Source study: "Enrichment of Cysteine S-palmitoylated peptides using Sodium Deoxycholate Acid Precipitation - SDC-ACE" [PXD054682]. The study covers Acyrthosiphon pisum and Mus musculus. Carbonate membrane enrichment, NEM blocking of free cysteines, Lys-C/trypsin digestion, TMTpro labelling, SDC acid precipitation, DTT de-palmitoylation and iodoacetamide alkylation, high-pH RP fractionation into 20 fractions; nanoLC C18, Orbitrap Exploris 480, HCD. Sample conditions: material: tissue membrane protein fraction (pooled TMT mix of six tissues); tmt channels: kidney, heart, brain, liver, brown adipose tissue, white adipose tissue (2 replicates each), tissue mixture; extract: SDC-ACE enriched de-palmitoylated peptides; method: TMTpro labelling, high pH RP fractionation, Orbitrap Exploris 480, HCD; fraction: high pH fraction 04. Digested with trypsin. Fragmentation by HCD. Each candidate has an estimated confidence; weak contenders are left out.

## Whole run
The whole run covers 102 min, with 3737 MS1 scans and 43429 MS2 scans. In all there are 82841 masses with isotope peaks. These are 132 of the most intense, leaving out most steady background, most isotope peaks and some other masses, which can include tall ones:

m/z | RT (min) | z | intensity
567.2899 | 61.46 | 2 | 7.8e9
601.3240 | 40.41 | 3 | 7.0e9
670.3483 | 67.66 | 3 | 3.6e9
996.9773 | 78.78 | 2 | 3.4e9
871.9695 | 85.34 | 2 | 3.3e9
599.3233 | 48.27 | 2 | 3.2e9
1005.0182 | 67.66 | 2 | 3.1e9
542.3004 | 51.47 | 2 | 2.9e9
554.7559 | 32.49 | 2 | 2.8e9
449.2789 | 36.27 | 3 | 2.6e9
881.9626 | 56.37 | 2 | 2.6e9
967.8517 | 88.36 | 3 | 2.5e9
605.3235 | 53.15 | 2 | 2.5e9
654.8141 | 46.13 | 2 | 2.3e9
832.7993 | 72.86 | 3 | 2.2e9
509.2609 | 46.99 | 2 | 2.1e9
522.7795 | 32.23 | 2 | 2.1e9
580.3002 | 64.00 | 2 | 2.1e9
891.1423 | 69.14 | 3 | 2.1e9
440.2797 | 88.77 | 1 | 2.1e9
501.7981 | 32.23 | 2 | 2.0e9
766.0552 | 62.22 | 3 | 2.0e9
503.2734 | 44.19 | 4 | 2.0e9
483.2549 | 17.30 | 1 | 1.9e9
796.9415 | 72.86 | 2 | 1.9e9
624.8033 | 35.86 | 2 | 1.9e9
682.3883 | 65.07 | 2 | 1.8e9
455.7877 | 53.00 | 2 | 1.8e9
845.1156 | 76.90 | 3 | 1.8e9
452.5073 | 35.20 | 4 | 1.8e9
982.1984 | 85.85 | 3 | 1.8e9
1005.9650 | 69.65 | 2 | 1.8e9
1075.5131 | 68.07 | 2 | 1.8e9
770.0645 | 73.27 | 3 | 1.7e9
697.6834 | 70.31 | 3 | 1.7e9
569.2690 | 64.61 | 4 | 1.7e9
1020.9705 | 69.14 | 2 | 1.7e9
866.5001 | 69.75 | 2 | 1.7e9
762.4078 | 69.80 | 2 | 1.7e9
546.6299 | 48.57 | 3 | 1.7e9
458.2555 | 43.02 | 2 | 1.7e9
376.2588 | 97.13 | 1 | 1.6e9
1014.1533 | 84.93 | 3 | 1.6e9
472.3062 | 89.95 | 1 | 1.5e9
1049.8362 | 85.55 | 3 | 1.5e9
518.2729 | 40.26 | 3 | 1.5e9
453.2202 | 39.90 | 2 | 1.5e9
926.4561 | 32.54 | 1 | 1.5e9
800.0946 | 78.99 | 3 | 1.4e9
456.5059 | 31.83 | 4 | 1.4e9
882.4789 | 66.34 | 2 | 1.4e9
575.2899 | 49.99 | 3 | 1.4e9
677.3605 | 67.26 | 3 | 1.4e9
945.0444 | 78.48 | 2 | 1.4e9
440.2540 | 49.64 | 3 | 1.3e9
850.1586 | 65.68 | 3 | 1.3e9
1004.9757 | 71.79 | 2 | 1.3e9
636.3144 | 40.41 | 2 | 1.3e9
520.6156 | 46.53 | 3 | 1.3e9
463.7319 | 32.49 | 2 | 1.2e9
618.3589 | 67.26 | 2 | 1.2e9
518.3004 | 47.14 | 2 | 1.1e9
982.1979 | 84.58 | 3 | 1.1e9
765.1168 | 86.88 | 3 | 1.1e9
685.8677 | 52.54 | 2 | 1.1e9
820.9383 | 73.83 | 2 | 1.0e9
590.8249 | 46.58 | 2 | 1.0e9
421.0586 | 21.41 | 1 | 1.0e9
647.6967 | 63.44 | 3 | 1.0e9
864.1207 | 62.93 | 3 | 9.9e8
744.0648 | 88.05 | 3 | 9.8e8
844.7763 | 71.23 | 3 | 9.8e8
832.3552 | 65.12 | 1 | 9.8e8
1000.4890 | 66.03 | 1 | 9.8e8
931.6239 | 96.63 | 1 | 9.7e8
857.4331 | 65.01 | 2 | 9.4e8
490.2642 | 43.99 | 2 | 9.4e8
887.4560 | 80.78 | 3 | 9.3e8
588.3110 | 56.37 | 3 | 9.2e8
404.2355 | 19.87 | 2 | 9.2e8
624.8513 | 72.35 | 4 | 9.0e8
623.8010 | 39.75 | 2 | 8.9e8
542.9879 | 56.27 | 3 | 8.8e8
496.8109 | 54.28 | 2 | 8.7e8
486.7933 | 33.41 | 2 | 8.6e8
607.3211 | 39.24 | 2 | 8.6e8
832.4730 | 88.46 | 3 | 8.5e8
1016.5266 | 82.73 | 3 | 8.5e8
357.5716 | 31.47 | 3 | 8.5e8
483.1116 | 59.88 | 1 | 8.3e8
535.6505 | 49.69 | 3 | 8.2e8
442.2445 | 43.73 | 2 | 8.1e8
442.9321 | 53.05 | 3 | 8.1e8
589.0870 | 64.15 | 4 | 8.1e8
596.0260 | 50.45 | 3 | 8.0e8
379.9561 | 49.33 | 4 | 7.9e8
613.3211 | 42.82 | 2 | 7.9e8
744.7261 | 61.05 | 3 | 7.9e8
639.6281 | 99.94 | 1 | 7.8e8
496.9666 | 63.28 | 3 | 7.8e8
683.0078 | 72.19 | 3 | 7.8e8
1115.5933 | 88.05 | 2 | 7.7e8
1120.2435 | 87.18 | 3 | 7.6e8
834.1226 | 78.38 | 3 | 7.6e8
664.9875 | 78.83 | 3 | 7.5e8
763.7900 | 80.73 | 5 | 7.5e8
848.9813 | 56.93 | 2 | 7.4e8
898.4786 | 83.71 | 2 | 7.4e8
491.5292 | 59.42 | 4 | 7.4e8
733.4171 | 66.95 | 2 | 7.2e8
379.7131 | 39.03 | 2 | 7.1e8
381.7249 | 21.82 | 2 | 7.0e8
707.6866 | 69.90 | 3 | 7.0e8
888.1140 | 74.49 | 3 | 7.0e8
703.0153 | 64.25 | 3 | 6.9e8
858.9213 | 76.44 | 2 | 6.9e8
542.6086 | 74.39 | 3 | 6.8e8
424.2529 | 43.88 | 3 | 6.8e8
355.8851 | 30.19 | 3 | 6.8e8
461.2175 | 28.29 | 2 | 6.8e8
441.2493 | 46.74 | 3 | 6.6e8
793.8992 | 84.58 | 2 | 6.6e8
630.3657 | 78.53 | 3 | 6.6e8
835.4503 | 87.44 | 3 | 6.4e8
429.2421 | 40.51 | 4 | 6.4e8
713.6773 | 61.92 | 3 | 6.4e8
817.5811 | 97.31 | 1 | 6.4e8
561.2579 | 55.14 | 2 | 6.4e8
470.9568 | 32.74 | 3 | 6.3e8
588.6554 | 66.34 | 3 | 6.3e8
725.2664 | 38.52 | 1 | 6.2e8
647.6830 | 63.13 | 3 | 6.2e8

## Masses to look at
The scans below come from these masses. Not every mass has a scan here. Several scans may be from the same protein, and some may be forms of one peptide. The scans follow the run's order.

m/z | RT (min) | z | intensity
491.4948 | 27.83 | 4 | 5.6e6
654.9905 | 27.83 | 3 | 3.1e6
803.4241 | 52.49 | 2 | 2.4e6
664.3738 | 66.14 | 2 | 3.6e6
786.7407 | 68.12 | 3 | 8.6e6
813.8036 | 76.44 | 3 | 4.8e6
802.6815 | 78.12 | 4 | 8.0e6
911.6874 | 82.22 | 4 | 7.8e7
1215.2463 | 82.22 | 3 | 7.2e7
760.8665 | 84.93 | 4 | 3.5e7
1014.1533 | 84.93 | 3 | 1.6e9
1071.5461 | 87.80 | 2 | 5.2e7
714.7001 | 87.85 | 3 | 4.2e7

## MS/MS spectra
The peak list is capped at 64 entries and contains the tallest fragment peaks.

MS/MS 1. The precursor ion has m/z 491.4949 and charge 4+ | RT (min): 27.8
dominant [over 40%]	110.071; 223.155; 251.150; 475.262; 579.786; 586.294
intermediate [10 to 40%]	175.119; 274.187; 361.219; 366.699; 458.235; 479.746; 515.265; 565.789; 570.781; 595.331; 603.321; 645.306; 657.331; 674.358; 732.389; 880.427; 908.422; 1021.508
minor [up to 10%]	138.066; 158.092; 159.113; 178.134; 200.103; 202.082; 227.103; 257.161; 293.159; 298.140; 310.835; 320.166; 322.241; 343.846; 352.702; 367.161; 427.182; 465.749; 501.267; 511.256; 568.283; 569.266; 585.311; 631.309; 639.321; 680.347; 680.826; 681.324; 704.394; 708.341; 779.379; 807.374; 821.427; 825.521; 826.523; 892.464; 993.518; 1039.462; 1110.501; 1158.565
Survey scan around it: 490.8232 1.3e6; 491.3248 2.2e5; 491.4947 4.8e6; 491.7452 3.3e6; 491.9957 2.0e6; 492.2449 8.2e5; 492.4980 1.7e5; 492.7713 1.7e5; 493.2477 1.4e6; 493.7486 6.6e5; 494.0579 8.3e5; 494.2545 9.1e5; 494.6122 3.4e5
Peptide call: HLTSRHPEAEMAQNSVR
Certainty: secure
Also possible: none
Source protein: Junction plakoglobin (Jup, Q02257)
Fragment assignments: y1 = 175.119 | y2 = 274.187 | y3 = 361.219 | y4 = 475.262 | y5 = 603.321 | y6 = 674.358 | b2 = 251.150 | b5 = 595.331 | b6 = 732.389 | b6^2+ = 366.699 | b8^2+ = 479.746 | b8^3+ = 320.166 | b9^2+ = 515.265 | b9^3+ = 343.846 | b10 = 1158.565 | b10^2+ = 579.786 | b11^2+ = 645.306 | b12^2+ = 680.826 | y1-NH3 = 158.092 | y2-NH3 = 257.161 | y4-NH3 = 458.235 | y5-H2O = 585.311 | y5-NH3 = 586.294 | y5-H2O^2+ = 293.159 | y6-NH3 = 657.331 | b10-H2O^2+ = 570.781 | a2 = 223.155 | a6 = 704.394 | int AQ = 200.103 | int NS = 202.082 | int PE = 227.103 | int PEA = 298.140 | int PEAE = 427.182 | immonium H = 110.071 | b12^2+ isotope = 681.324

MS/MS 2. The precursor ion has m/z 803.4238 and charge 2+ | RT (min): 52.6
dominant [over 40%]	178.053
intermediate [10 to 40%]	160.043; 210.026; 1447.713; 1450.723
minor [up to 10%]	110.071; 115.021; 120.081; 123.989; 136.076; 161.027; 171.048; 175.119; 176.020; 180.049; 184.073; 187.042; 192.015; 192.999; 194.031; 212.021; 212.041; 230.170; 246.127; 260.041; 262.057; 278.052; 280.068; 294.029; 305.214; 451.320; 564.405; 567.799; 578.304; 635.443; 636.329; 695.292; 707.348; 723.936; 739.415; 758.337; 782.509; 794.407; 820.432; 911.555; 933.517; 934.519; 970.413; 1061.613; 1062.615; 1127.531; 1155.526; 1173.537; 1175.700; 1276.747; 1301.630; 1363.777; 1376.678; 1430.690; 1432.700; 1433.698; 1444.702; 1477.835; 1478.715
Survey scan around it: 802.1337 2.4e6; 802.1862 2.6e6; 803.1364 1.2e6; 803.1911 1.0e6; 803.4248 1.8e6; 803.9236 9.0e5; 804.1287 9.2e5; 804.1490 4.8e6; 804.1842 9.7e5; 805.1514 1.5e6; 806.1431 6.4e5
Peptide call: YSC[+57.0215]QREFALK[+304.2071]
Certainty: favoured
Also possible: none
Source protein: Citrate synthase, mitochondrial (Cs, Q9CZU6), if the peptide is right
Fragment assignments: y1 = 451.320 | y2 = 564.405 | y3 = 635.443 | y4 = 782.509 | y5 = 911.555 | b5 = 695.292 | b9 = 1155.526 | a9 = 1127.531 | immonium F = 120.081 | immonium Y = 136.076 | intact tag = 305.214

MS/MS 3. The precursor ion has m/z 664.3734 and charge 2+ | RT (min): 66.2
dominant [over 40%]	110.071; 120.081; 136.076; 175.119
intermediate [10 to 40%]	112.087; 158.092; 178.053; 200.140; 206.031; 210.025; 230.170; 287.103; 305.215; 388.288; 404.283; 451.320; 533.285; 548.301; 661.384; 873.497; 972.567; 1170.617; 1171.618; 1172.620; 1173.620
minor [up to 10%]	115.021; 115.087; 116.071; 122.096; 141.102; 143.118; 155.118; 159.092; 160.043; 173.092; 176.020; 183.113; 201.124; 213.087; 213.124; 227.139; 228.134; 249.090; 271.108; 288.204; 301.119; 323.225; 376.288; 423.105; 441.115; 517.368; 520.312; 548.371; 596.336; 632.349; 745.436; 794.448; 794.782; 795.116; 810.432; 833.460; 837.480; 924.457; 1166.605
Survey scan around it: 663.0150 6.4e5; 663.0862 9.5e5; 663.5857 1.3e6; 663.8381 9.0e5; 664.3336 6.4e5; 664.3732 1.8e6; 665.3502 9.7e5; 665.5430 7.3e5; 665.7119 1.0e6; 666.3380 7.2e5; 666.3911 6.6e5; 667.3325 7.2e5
Peptide call: [+304.2071]-VIYAEC[+57.0215]LR
Certainty: probable
Also possible: none
Source protein: Serine-protein kinase ATM (Atm, Q62388)
Fragment assignments: y1 = 175.119 | y2 = 288.204 | y7 = 924.457 | b1 = 404.283 | b2 = 517.368 | y1-NH3 = 158.092 | a1 = 376.288 | immonium R-NH3 = 112.087 | immonium Y = 136.076 | intact tag = 305.215

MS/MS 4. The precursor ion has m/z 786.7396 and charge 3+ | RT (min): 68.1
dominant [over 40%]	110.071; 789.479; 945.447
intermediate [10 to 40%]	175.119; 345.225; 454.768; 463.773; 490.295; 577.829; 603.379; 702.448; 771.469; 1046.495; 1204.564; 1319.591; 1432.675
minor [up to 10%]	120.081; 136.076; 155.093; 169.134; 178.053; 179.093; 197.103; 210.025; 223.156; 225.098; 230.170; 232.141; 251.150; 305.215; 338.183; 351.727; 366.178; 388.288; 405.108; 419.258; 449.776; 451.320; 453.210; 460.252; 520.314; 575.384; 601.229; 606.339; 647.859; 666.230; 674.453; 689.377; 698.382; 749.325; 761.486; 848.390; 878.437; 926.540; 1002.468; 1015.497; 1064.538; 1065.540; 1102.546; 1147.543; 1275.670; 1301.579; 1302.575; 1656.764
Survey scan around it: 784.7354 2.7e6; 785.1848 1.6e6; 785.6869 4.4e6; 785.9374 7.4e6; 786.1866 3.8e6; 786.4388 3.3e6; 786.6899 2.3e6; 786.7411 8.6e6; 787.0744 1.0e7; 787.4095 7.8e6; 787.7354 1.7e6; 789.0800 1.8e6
Peptide call: [+304.2071]-NALVSHLDGTTPVC[+57.0215]EDIGR
Certainty: secure
Also possible: none
Source protein: Cytochrome b-c1 complex subunit 1, mitochondrial (Uqcrc1, Q9CZ13)
Fragment assignments: y1 = 175.119 | y2 = 232.141 | y3 = 345.225 | y4 = 460.252 | y6 = 749.325 | y7 = 848.390 | y8 = 945.447 | y9 = 1046.495 | y10 = 1147.543 | y11 = 1204.564 | y12 = 1319.591 | y13 = 1432.675 | y15 = 1656.764 | b1 = 419.258 | b2 = 490.295 | b3 = 603.379 | b4 = 702.448 | b5 = 789.479 | b6 = 926.540 | b6^2+ = 463.773 | b7^2+ = 520.314 | b8^2+ = 577.829 | b9^2+ = 606.339 | y12-H2O = 1301.579 | y12-NH3 = 1302.575 | b5-H2O = 771.469 | b6-H2O^2+ = 454.768 | b10-H2O^2+ = 647.859 | b11-H2O^2+ = 698.382 | a3 = 575.384 | a4 = 674.453 | a5 = 761.486 | int SH-CO = 197.103 | int HL-CO = 223.156 | int SH = 225.098 | int HL = 251.150 | int SHL = 338.183 | int HLD = 366.178 | int C[+57.0215]ED = 405.108 | int SHLD = 453.210 | int PVC[+57.0215]ED = 601.229 | immonium H = 110.071 | intact tag = 305.215

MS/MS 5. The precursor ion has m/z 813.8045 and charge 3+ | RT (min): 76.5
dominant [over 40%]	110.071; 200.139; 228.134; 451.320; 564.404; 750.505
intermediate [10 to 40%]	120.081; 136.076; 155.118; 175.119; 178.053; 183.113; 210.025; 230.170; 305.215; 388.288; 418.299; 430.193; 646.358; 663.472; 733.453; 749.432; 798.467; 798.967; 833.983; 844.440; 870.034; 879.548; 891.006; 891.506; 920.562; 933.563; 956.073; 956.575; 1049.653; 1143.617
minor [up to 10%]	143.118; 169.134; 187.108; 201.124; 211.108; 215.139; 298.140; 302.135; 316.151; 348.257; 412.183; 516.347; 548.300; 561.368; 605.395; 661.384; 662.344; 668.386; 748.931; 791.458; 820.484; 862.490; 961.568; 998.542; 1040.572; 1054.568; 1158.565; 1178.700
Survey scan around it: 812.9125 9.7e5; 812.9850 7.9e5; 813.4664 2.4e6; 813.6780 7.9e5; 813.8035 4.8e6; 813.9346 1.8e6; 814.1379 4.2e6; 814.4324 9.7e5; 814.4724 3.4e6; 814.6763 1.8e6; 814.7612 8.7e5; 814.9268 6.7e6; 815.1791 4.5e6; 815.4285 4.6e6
Peptide call: NLSDVATK[+304.2071]QEGLESVLK[+304.2071]
Certainty: secure
Also possible: none
Source protein: Junction plakoglobin (Jup, Q02257)
Fragment assignments: y1 = 451.320 | y2 = 564.404 | y3 = 663.472 | y4 = 750.505 | y5 = 879.548 | y7 = 1049.653 | y8 = 1178.700 | y10^2+ = 870.034 | y11^2+ = 920.562 | y12^2+ = 956.073 | b2 = 228.134 | b4 = 430.193 | b2-NH3 = 211.108 | b3-NH3 = 298.140 | b4-H2O = 412.183 | a2 = 200.139 | int LS-H2O = 183.113 | int SV = 187.108 | int LS = 201.124 | int SDV = 302.135 | int LSD = 316.151 | int K[+304.2071]Q = 561.368 | int ATK[+304.2071] = 605.395 | int ATK[+304.2071]Q = 733.453 | int TK[+304.2071]QE = 791.458 | intact tag = 305.215 | y12^2+ isotope = 956.575

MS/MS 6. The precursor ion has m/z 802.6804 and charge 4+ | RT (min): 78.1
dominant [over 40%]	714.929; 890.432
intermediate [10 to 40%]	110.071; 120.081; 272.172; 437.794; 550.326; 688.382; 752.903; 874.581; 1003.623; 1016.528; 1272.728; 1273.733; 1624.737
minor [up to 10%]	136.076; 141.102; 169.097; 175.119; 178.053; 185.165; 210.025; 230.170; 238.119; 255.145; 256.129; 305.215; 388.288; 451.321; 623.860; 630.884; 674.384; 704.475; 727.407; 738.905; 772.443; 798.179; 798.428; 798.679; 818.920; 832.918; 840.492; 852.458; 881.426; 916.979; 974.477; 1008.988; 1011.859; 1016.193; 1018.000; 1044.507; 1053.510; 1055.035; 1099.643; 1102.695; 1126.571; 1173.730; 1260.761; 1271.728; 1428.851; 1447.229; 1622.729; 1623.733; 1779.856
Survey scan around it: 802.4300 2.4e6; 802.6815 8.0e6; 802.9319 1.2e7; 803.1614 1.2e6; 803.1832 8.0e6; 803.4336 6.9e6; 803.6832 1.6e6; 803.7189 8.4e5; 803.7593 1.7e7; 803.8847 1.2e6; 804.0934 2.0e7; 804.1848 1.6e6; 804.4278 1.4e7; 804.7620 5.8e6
Peptide call: [+304.2071]-ERPGLIEFEEC[+57.0215]DPASAVEGIK[+304.2071]PR
Certainty: secure
Also possible: none
Source protein: F-BAR domain only protein 2 (Fcho2, Q3UQN2)
Fragment assignments: y1 = 175.119 | y2 = 272.172 | y3 = 704.475 | y5 = 874.581 | y5^2+ = 437.794 | y6 = 1003.623 | y7 = 1102.695 | y8 = 1173.730 | y9 = 1260.761 | y9^2+ = 630.884 | y11 = 1428.851 | y11^2+ = 714.929 | y12^2+ = 772.443 | y13^2+ = 852.458 | y14^2+ = 916.979 | y16^2+ = 1055.035 | b7 = 1099.643 | b7^2+ = 550.326 | b8^2+ = 623.860 | b9^2+ = 688.382 | b10^2+ = 752.903 | b11^2+ = 832.918 | b12 = 1779.856 | b12^2+ = 890.432 | b14^2+ = 974.477 | b15^2+ = 1018.000 | b16^2+ = 1053.510 | b22^3+ = 1011.859 | y2-NH3 = 255.145 | b4-NH3 = 727.407 | b5-NH3 = 840.492 | b12-H2O^2+ = 881.426 | b15-H2O^2+ = 1008.988 | b16-H2O^2+ = 1044.507 | precursor-H2O^4+ = 798.179 | precursor-NH3^4+ = 798.428 | int PA-CO = 141.102 | int PA = 169.097 | int PAS-H2O = 238.119 | int PAS = 256.129 | immonium F = 120.081 | intact tag = 305.215 | precursor-NH3^4+ isotope = 798.679

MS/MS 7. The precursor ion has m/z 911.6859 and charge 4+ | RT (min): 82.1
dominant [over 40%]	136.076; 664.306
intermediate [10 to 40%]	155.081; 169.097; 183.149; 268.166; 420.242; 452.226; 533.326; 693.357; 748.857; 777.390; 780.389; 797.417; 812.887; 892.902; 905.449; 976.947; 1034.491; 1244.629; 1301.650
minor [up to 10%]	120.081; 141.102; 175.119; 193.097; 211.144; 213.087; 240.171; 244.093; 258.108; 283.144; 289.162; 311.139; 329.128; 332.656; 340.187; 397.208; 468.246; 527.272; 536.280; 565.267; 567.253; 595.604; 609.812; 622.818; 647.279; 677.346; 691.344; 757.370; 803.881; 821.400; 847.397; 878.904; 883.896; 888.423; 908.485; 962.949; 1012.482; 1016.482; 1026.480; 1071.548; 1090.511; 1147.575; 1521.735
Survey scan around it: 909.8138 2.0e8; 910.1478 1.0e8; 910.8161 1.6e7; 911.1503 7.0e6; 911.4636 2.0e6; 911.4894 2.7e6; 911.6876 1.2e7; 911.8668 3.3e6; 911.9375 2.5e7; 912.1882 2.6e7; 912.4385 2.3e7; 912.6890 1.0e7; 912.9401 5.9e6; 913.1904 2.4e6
Peptide call: DIC[+57.0215]SK[+304.2071]YFYDQC[+57.0215]PAVAGYGPIEQLPDYNR
Certainty: secure
Also possible: none
Source protein: Cytochrome b-c1 complex subunit 1, mitochondrial (Uqcrc1, Q9CZ13)
Fragment assignments: y1 = 175.119 | y2 = 289.162 | y3 = 452.226 | y4 = 567.253 | y5 = 664.306 | y5^2+ = 332.656 | y6 = 777.390 | y7 = 905.449 | y8 = 1034.491 | y9 = 1147.575 | y10 = 1244.629 | y10^2+ = 622.818 | y11 = 1301.650 | y13 = 1521.735 | b5 = 908.485 | b6 = 1071.548 | b6^2+ = 536.280 | b7^2+ = 609.812 | b8^2+ = 691.344 | b9^2+ = 748.857 | b10^2+ = 812.887 | b11^2+ = 892.902 | b13^2+ = 976.947 | b14^2+ = 1026.480 | b16^2+ = 1090.511 | y5-NH3 = 647.279 | y7-NH3 = 888.423 | y8-H2O = 1016.482 | b6-H2O^2+ = 527.272 | b10-H2O^2+ = 803.881 | b11-H2O^2+ = 883.896 | int PA-CO = 141.102 | int GP = 155.081 | int PA = 169.097 | int PI-CO = 183.149 | int PI = 211.144 | int PD = 213.087 | int DQ = 244.093 | int EQ = 258.108 | int PAV = 268.166 | int YF-CO = 283.144 | int YF = 311.139 | int C[+57.0215]PA = 329.128 | int PIE = 340.187 | int GPIE = 397.208 | int PIEQ = 468.246 | immonium F = 120.081 | immonium Y = 136.076

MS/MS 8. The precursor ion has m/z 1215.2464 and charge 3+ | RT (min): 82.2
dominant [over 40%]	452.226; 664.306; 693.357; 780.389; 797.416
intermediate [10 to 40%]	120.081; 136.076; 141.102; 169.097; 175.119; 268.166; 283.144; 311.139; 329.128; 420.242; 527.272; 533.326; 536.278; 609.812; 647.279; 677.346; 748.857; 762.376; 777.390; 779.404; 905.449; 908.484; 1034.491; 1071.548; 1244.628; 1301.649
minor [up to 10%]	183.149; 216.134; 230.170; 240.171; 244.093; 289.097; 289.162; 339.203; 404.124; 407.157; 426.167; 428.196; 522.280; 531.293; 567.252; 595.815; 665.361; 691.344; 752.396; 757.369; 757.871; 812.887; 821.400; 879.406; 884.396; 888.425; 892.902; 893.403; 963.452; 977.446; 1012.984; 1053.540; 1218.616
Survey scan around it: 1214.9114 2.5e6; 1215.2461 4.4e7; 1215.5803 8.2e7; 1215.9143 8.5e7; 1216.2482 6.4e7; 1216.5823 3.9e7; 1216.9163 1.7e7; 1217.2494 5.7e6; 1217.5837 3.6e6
Same neutral mass as scan 7, at another charge and at about the same time. Shared peaks include scan 7's y3, y4, y5, y6, y7, y8, y10 and y11.
Peptide call: DIC[+57.0215]SK[+304.2071]YFYDQC[+57.0215]PAVAGYGPIEQLPDYNR
Certainty: secure
Also possible: none
Source protein: Cytochrome b-c1 complex subunit 1, mitochondrial (Uqcrc1, Q9CZ13)
Fragment assignments: y1 = 175.119 | y2 = 289.162 | y3 = 452.226 | y4 = 567.252 | y5 = 664.306 | y6 = 777.390 | y7 = 905.449 | y8 = 1034.491 | y10 = 1244.628 | y11 = 1301.649 | b5 = 908.484 | b6 = 1071.548 | b6^2+ = 536.278 | b7 = 1218.616 | b7^2+ = 609.812 | b8^2+ = 691.344 | b9^2+ = 748.857 | b10^2+ = 812.887 | b11^2+ = 892.902 | y5-NH3 = 647.279 | y7-NH3 = 888.425 | b6-H2O = 1053.540 | b6-H2O^2+ = 527.272 | b11-NH3^2+ = 884.396 | int PA-CO = 141.102 | int PA = 169.097 | int DQ = 244.093 | int PAV = 268.166 | int YF-CO = 283.144 | int QC[+57.0215] = 289.097 | int YF = 311.139 | int C[+57.0215]PA = 329.128 | int QLP = 339.203 | int DQC[+57.0215] = 404.124 | int YDQ = 407.157 | int FYD = 426.167 | int C[+57.0215]PAV = 428.196 | immonium F = 120.081 | immonium Y = 136.076 | b11^2+ isotope = 893.403

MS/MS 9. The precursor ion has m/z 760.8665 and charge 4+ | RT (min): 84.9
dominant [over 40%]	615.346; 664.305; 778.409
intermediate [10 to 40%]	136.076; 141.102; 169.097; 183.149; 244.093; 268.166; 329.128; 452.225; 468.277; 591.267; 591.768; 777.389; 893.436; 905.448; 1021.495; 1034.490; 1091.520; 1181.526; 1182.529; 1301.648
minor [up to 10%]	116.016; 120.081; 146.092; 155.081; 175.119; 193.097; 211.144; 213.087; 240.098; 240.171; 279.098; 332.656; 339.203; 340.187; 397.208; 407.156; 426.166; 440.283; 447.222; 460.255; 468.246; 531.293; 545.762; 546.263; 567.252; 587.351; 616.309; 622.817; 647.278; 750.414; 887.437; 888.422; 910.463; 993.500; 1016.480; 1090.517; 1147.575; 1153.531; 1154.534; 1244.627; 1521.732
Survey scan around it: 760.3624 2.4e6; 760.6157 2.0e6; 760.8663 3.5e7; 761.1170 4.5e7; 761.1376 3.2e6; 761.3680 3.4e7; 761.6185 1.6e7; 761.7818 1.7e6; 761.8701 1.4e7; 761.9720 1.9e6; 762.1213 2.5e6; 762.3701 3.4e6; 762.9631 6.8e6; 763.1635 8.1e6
Relative to scan 7, this peptide measures about 603.28 Da lighter. Shared peaks include scan 7's y6, y7, y8, y9, y10, y10^2+, y11 and y13. Shifted by that mass: scan 7's b6 to 468.277 (b1 here).
Peptide call: [+304.2071]-YFYDQC[+57.0215]PAVAGYGPIEQLPDYNR
Certainty: secure
Also possible: none
Source protein: Cytochrome b-c1 complex subunit 1, mitochondrial (Uqcrc1, Q9CZ13)
Fragment assignments: y1 = 175.119 | y3 = 452.225 | y4 = 567.252 | y5 = 664.305 | y5^2+ = 332.656 | y6 = 777.389 | y7 = 905.448 | y8 = 1034.490 | y9 = 1147.575 | y10 = 1244.627 | y10^2+ = 622.817 | y11 = 1301.648 | y13 = 1521.732 | b1 = 468.277 | b2 = 615.346 | b3 = 778.409 | b4 = 893.436 | b5 = 1021.495 | b6 = 1181.526 | y5-NH3 = 647.278 | y7-H2O = 887.437 | y7-NH3 = 888.422 | y8-H2O = 1016.480 | a1 = 440.283 | a2 = 587.351 | a3 = 750.414 | a5 = 993.500 | a6 = 1153.531 | int PA-CO = 141.102 | int GP = 155.081 | int PA = 169.097 | int PI-CO = 183.149 | int PI = 211.144 | int PD = 213.087 | int DQ = 244.093 | int PAV = 268.166 | int YD = 279.098 | int C[+57.0215]PA = 329.128 | int QLP = 339.203 | int PIE = 340.187 | int GPIE = 397.208 | int YDQ = 407.156 | int FYD = 426.166 | int PIEQ = 468.246 | immonium F = 120.081 | immonium Y = 136.076 | a6 isotope = 1154.534 | b6 isotope = 1182.529

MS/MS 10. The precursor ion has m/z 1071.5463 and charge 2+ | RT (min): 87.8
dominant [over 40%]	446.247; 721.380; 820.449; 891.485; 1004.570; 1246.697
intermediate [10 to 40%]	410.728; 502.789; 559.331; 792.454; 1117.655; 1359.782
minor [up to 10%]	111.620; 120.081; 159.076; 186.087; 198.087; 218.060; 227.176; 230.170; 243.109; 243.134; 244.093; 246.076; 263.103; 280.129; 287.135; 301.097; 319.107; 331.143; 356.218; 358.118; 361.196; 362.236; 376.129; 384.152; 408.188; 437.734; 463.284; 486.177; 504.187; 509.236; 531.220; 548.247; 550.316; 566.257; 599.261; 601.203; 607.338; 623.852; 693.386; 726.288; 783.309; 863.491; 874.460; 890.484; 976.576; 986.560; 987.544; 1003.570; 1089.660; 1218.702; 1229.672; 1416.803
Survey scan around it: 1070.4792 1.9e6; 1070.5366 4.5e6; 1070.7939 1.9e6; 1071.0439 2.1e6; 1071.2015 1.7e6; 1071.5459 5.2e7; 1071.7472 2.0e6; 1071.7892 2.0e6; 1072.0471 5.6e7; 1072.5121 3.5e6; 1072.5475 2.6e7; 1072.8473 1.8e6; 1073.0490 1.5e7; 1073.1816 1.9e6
Peptide call: [+304.2071]-GTSGNVALLELGC[+57.0215]GTGANF
Certainty: secure
Also possible: none
Source protein: Thiol S-methyltransferase TMT1B (Tmt1b, Q9DD20)
Fragment assignments: y2 = 280.129 | y4 = 408.188 | y5 = 509.236 | y6 = 566.257 | y7 = 726.288 | y8 = 783.309 | b1 = 362.236 | b2 = 463.284 | b3 = 550.316 | b4 = 607.338 | b5 = 721.380 | b6 = 820.449 | b7 = 891.485 | b8 = 1004.570 | b9 = 1117.655 | b10 = 1246.697 | b11 = 1359.782 | b12 = 1416.803 | y2-NH3 = 263.103 | y6-H2O = 548.247 | b7-NH3 = 874.460 | b8-H2O = 986.560 | b8-NH3 = 987.544 | b10-NH3 = 1229.672 | a5 = 693.386 | a6 = 792.454 | a7 = 863.491 | a8 = 976.576 | a9 = 1089.660 | a10 = 1218.702 | int GT = 159.076 | int AN = 186.087 | int GC[+57.0215] = 218.060 | int LL = 227.176 | int GAN = 243.109 | int LE = 243.134 | int GTGA = 287.135 | int C[+57.0215]GT-H2O = 301.097 | int C[+57.0215]GT = 319.107 | int LGC[+57.0215] = 331.143 | int LLE = 356.218 | int GC[+57.0215]GT = 376.129 | immonium F = 120.081

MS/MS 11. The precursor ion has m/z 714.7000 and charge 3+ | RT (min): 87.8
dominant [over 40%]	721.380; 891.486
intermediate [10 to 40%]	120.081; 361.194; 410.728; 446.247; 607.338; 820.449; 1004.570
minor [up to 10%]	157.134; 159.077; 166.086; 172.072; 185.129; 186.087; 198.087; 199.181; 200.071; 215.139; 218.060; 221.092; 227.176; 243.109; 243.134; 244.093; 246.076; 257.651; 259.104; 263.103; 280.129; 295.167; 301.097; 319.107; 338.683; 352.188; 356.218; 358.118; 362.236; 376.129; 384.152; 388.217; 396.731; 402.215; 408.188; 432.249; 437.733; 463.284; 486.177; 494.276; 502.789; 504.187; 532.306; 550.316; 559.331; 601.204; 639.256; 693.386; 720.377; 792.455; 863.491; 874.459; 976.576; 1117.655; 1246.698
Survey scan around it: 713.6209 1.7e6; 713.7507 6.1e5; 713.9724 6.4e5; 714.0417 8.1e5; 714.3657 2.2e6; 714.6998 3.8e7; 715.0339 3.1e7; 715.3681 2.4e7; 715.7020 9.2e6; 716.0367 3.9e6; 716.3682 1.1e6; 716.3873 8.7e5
The same neutral mass as scan 10, in a different charge state and at about the same time. Recurring here: that scan's b5, b6, b7, b8, b9, b10, y2 and y4.
Peptide call: [+304.2071]-GTSGNVALLELGC[+57.0215]GTGANF
Certainty: secure
Also possible: none
Source protein: Thiol S-methyltransferase TMT1B (Tmt1b, Q9DD20)
Fragment assignments: y1 = 166.086 | y2 = 280.129 | y4 = 408.188 | b1 = 362.236 | b2 = 463.284 | b3 = 550.316 | b4 = 607.338 | b5 = 721.380 | b6 = 820.449 | b7 = 891.486 | b8 = 1004.570 | b9 = 1117.655 | b10 = 1246.698 | y2-NH3 = 263.103 | b3-H2O = 532.306 | b7-NH3 = 874.459 | a5 = 693.386 | a6 = 792.455 | a7 = 863.491 | a8 = 976.576 | int AL-CO = 157.134 | int GT = 159.077 | int GN = 172.072 | int AL = 185.129 | int AN = 186.087 | int LL-CO = 199.181 | int LE-CO = 215.139 | int GC[+57.0215] = 218.060 | int LL = 227.176 | int GAN = 243.109 | int LE = 243.134 | int SGN = 259.104 | int C[+57.0215]GT-H2O = 301.097 | int C[+57.0215]GT = 319.107 | int LLE = 356.218 | int GC[+57.0215]GT = 376.129 | immonium F = 120.081

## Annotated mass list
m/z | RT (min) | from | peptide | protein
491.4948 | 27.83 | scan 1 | HLTSRHPEAEMAQNSVR | Jup
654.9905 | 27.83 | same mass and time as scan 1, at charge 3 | HLTSRHPEAEMAQNSVR | Jup
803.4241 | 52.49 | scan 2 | YSC[+57.0215]QREFALK[+304.2071] (uncertain) | Cs, if the peptide is right
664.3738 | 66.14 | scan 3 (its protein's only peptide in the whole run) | [+304.2071]-VIYAEC[+57.0215]LR | Atm (rests on one peptide)
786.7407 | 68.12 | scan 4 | [+304.2071]-NALVSHLDGTTPVC[+57.0215]EDIGR | Uqcrc1
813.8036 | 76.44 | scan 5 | NLSDVATK[+304.2071]QEGLESVLK[+304.2071] | Jup
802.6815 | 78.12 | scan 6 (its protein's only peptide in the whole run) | [+304.2071]-ERPGLIEFEEC[+57.0215]DPASAVEGIK[+304.2071]PR | Fcho2 (rests on one peptide)
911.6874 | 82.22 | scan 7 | DIC[+57.0215]SK[+304.2071]YFYDQC[+57.0215]PAVAGYGPIEQLPDYNR | Uqcrc1
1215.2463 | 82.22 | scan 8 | DIC[+57.0215]SK[+304.2071]YFYDQC[+57.0215]PAVAGYGPIEQLPDYNR | Uqcrc1
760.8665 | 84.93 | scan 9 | [+304.2071]-YFYDQC[+57.0215]PAVAGYGPIEQLPDYNR | Uqcrc1
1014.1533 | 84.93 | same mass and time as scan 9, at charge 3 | [+304.2071]-YFYDQC[+57.0215]PAVAGYGPIEQLPDYNR | Uqcrc1
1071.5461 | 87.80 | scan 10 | [+304.2071]-GTSGNVALLELGC[+57.0215]GTGANF | Tmt1b
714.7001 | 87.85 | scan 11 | [+304.2071]-GTSGNVALLELGC[+57.0215]GTGANF | Tmt1b

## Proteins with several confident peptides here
- Scans 1 and 5: 2 peptides of Junction plakoglobin (Jup, Q02257). These scans cover residues 378-394 and 461-477 of its 745 residues.
- Scans 4, 7, 8 and 9: 3 peptides of Cytochrome b-c1 complex subunit 1, mitochondrial (Uqcrc1, Q9CZ13). These scans cover residues 397-415 and 443-470 of its 480 residues.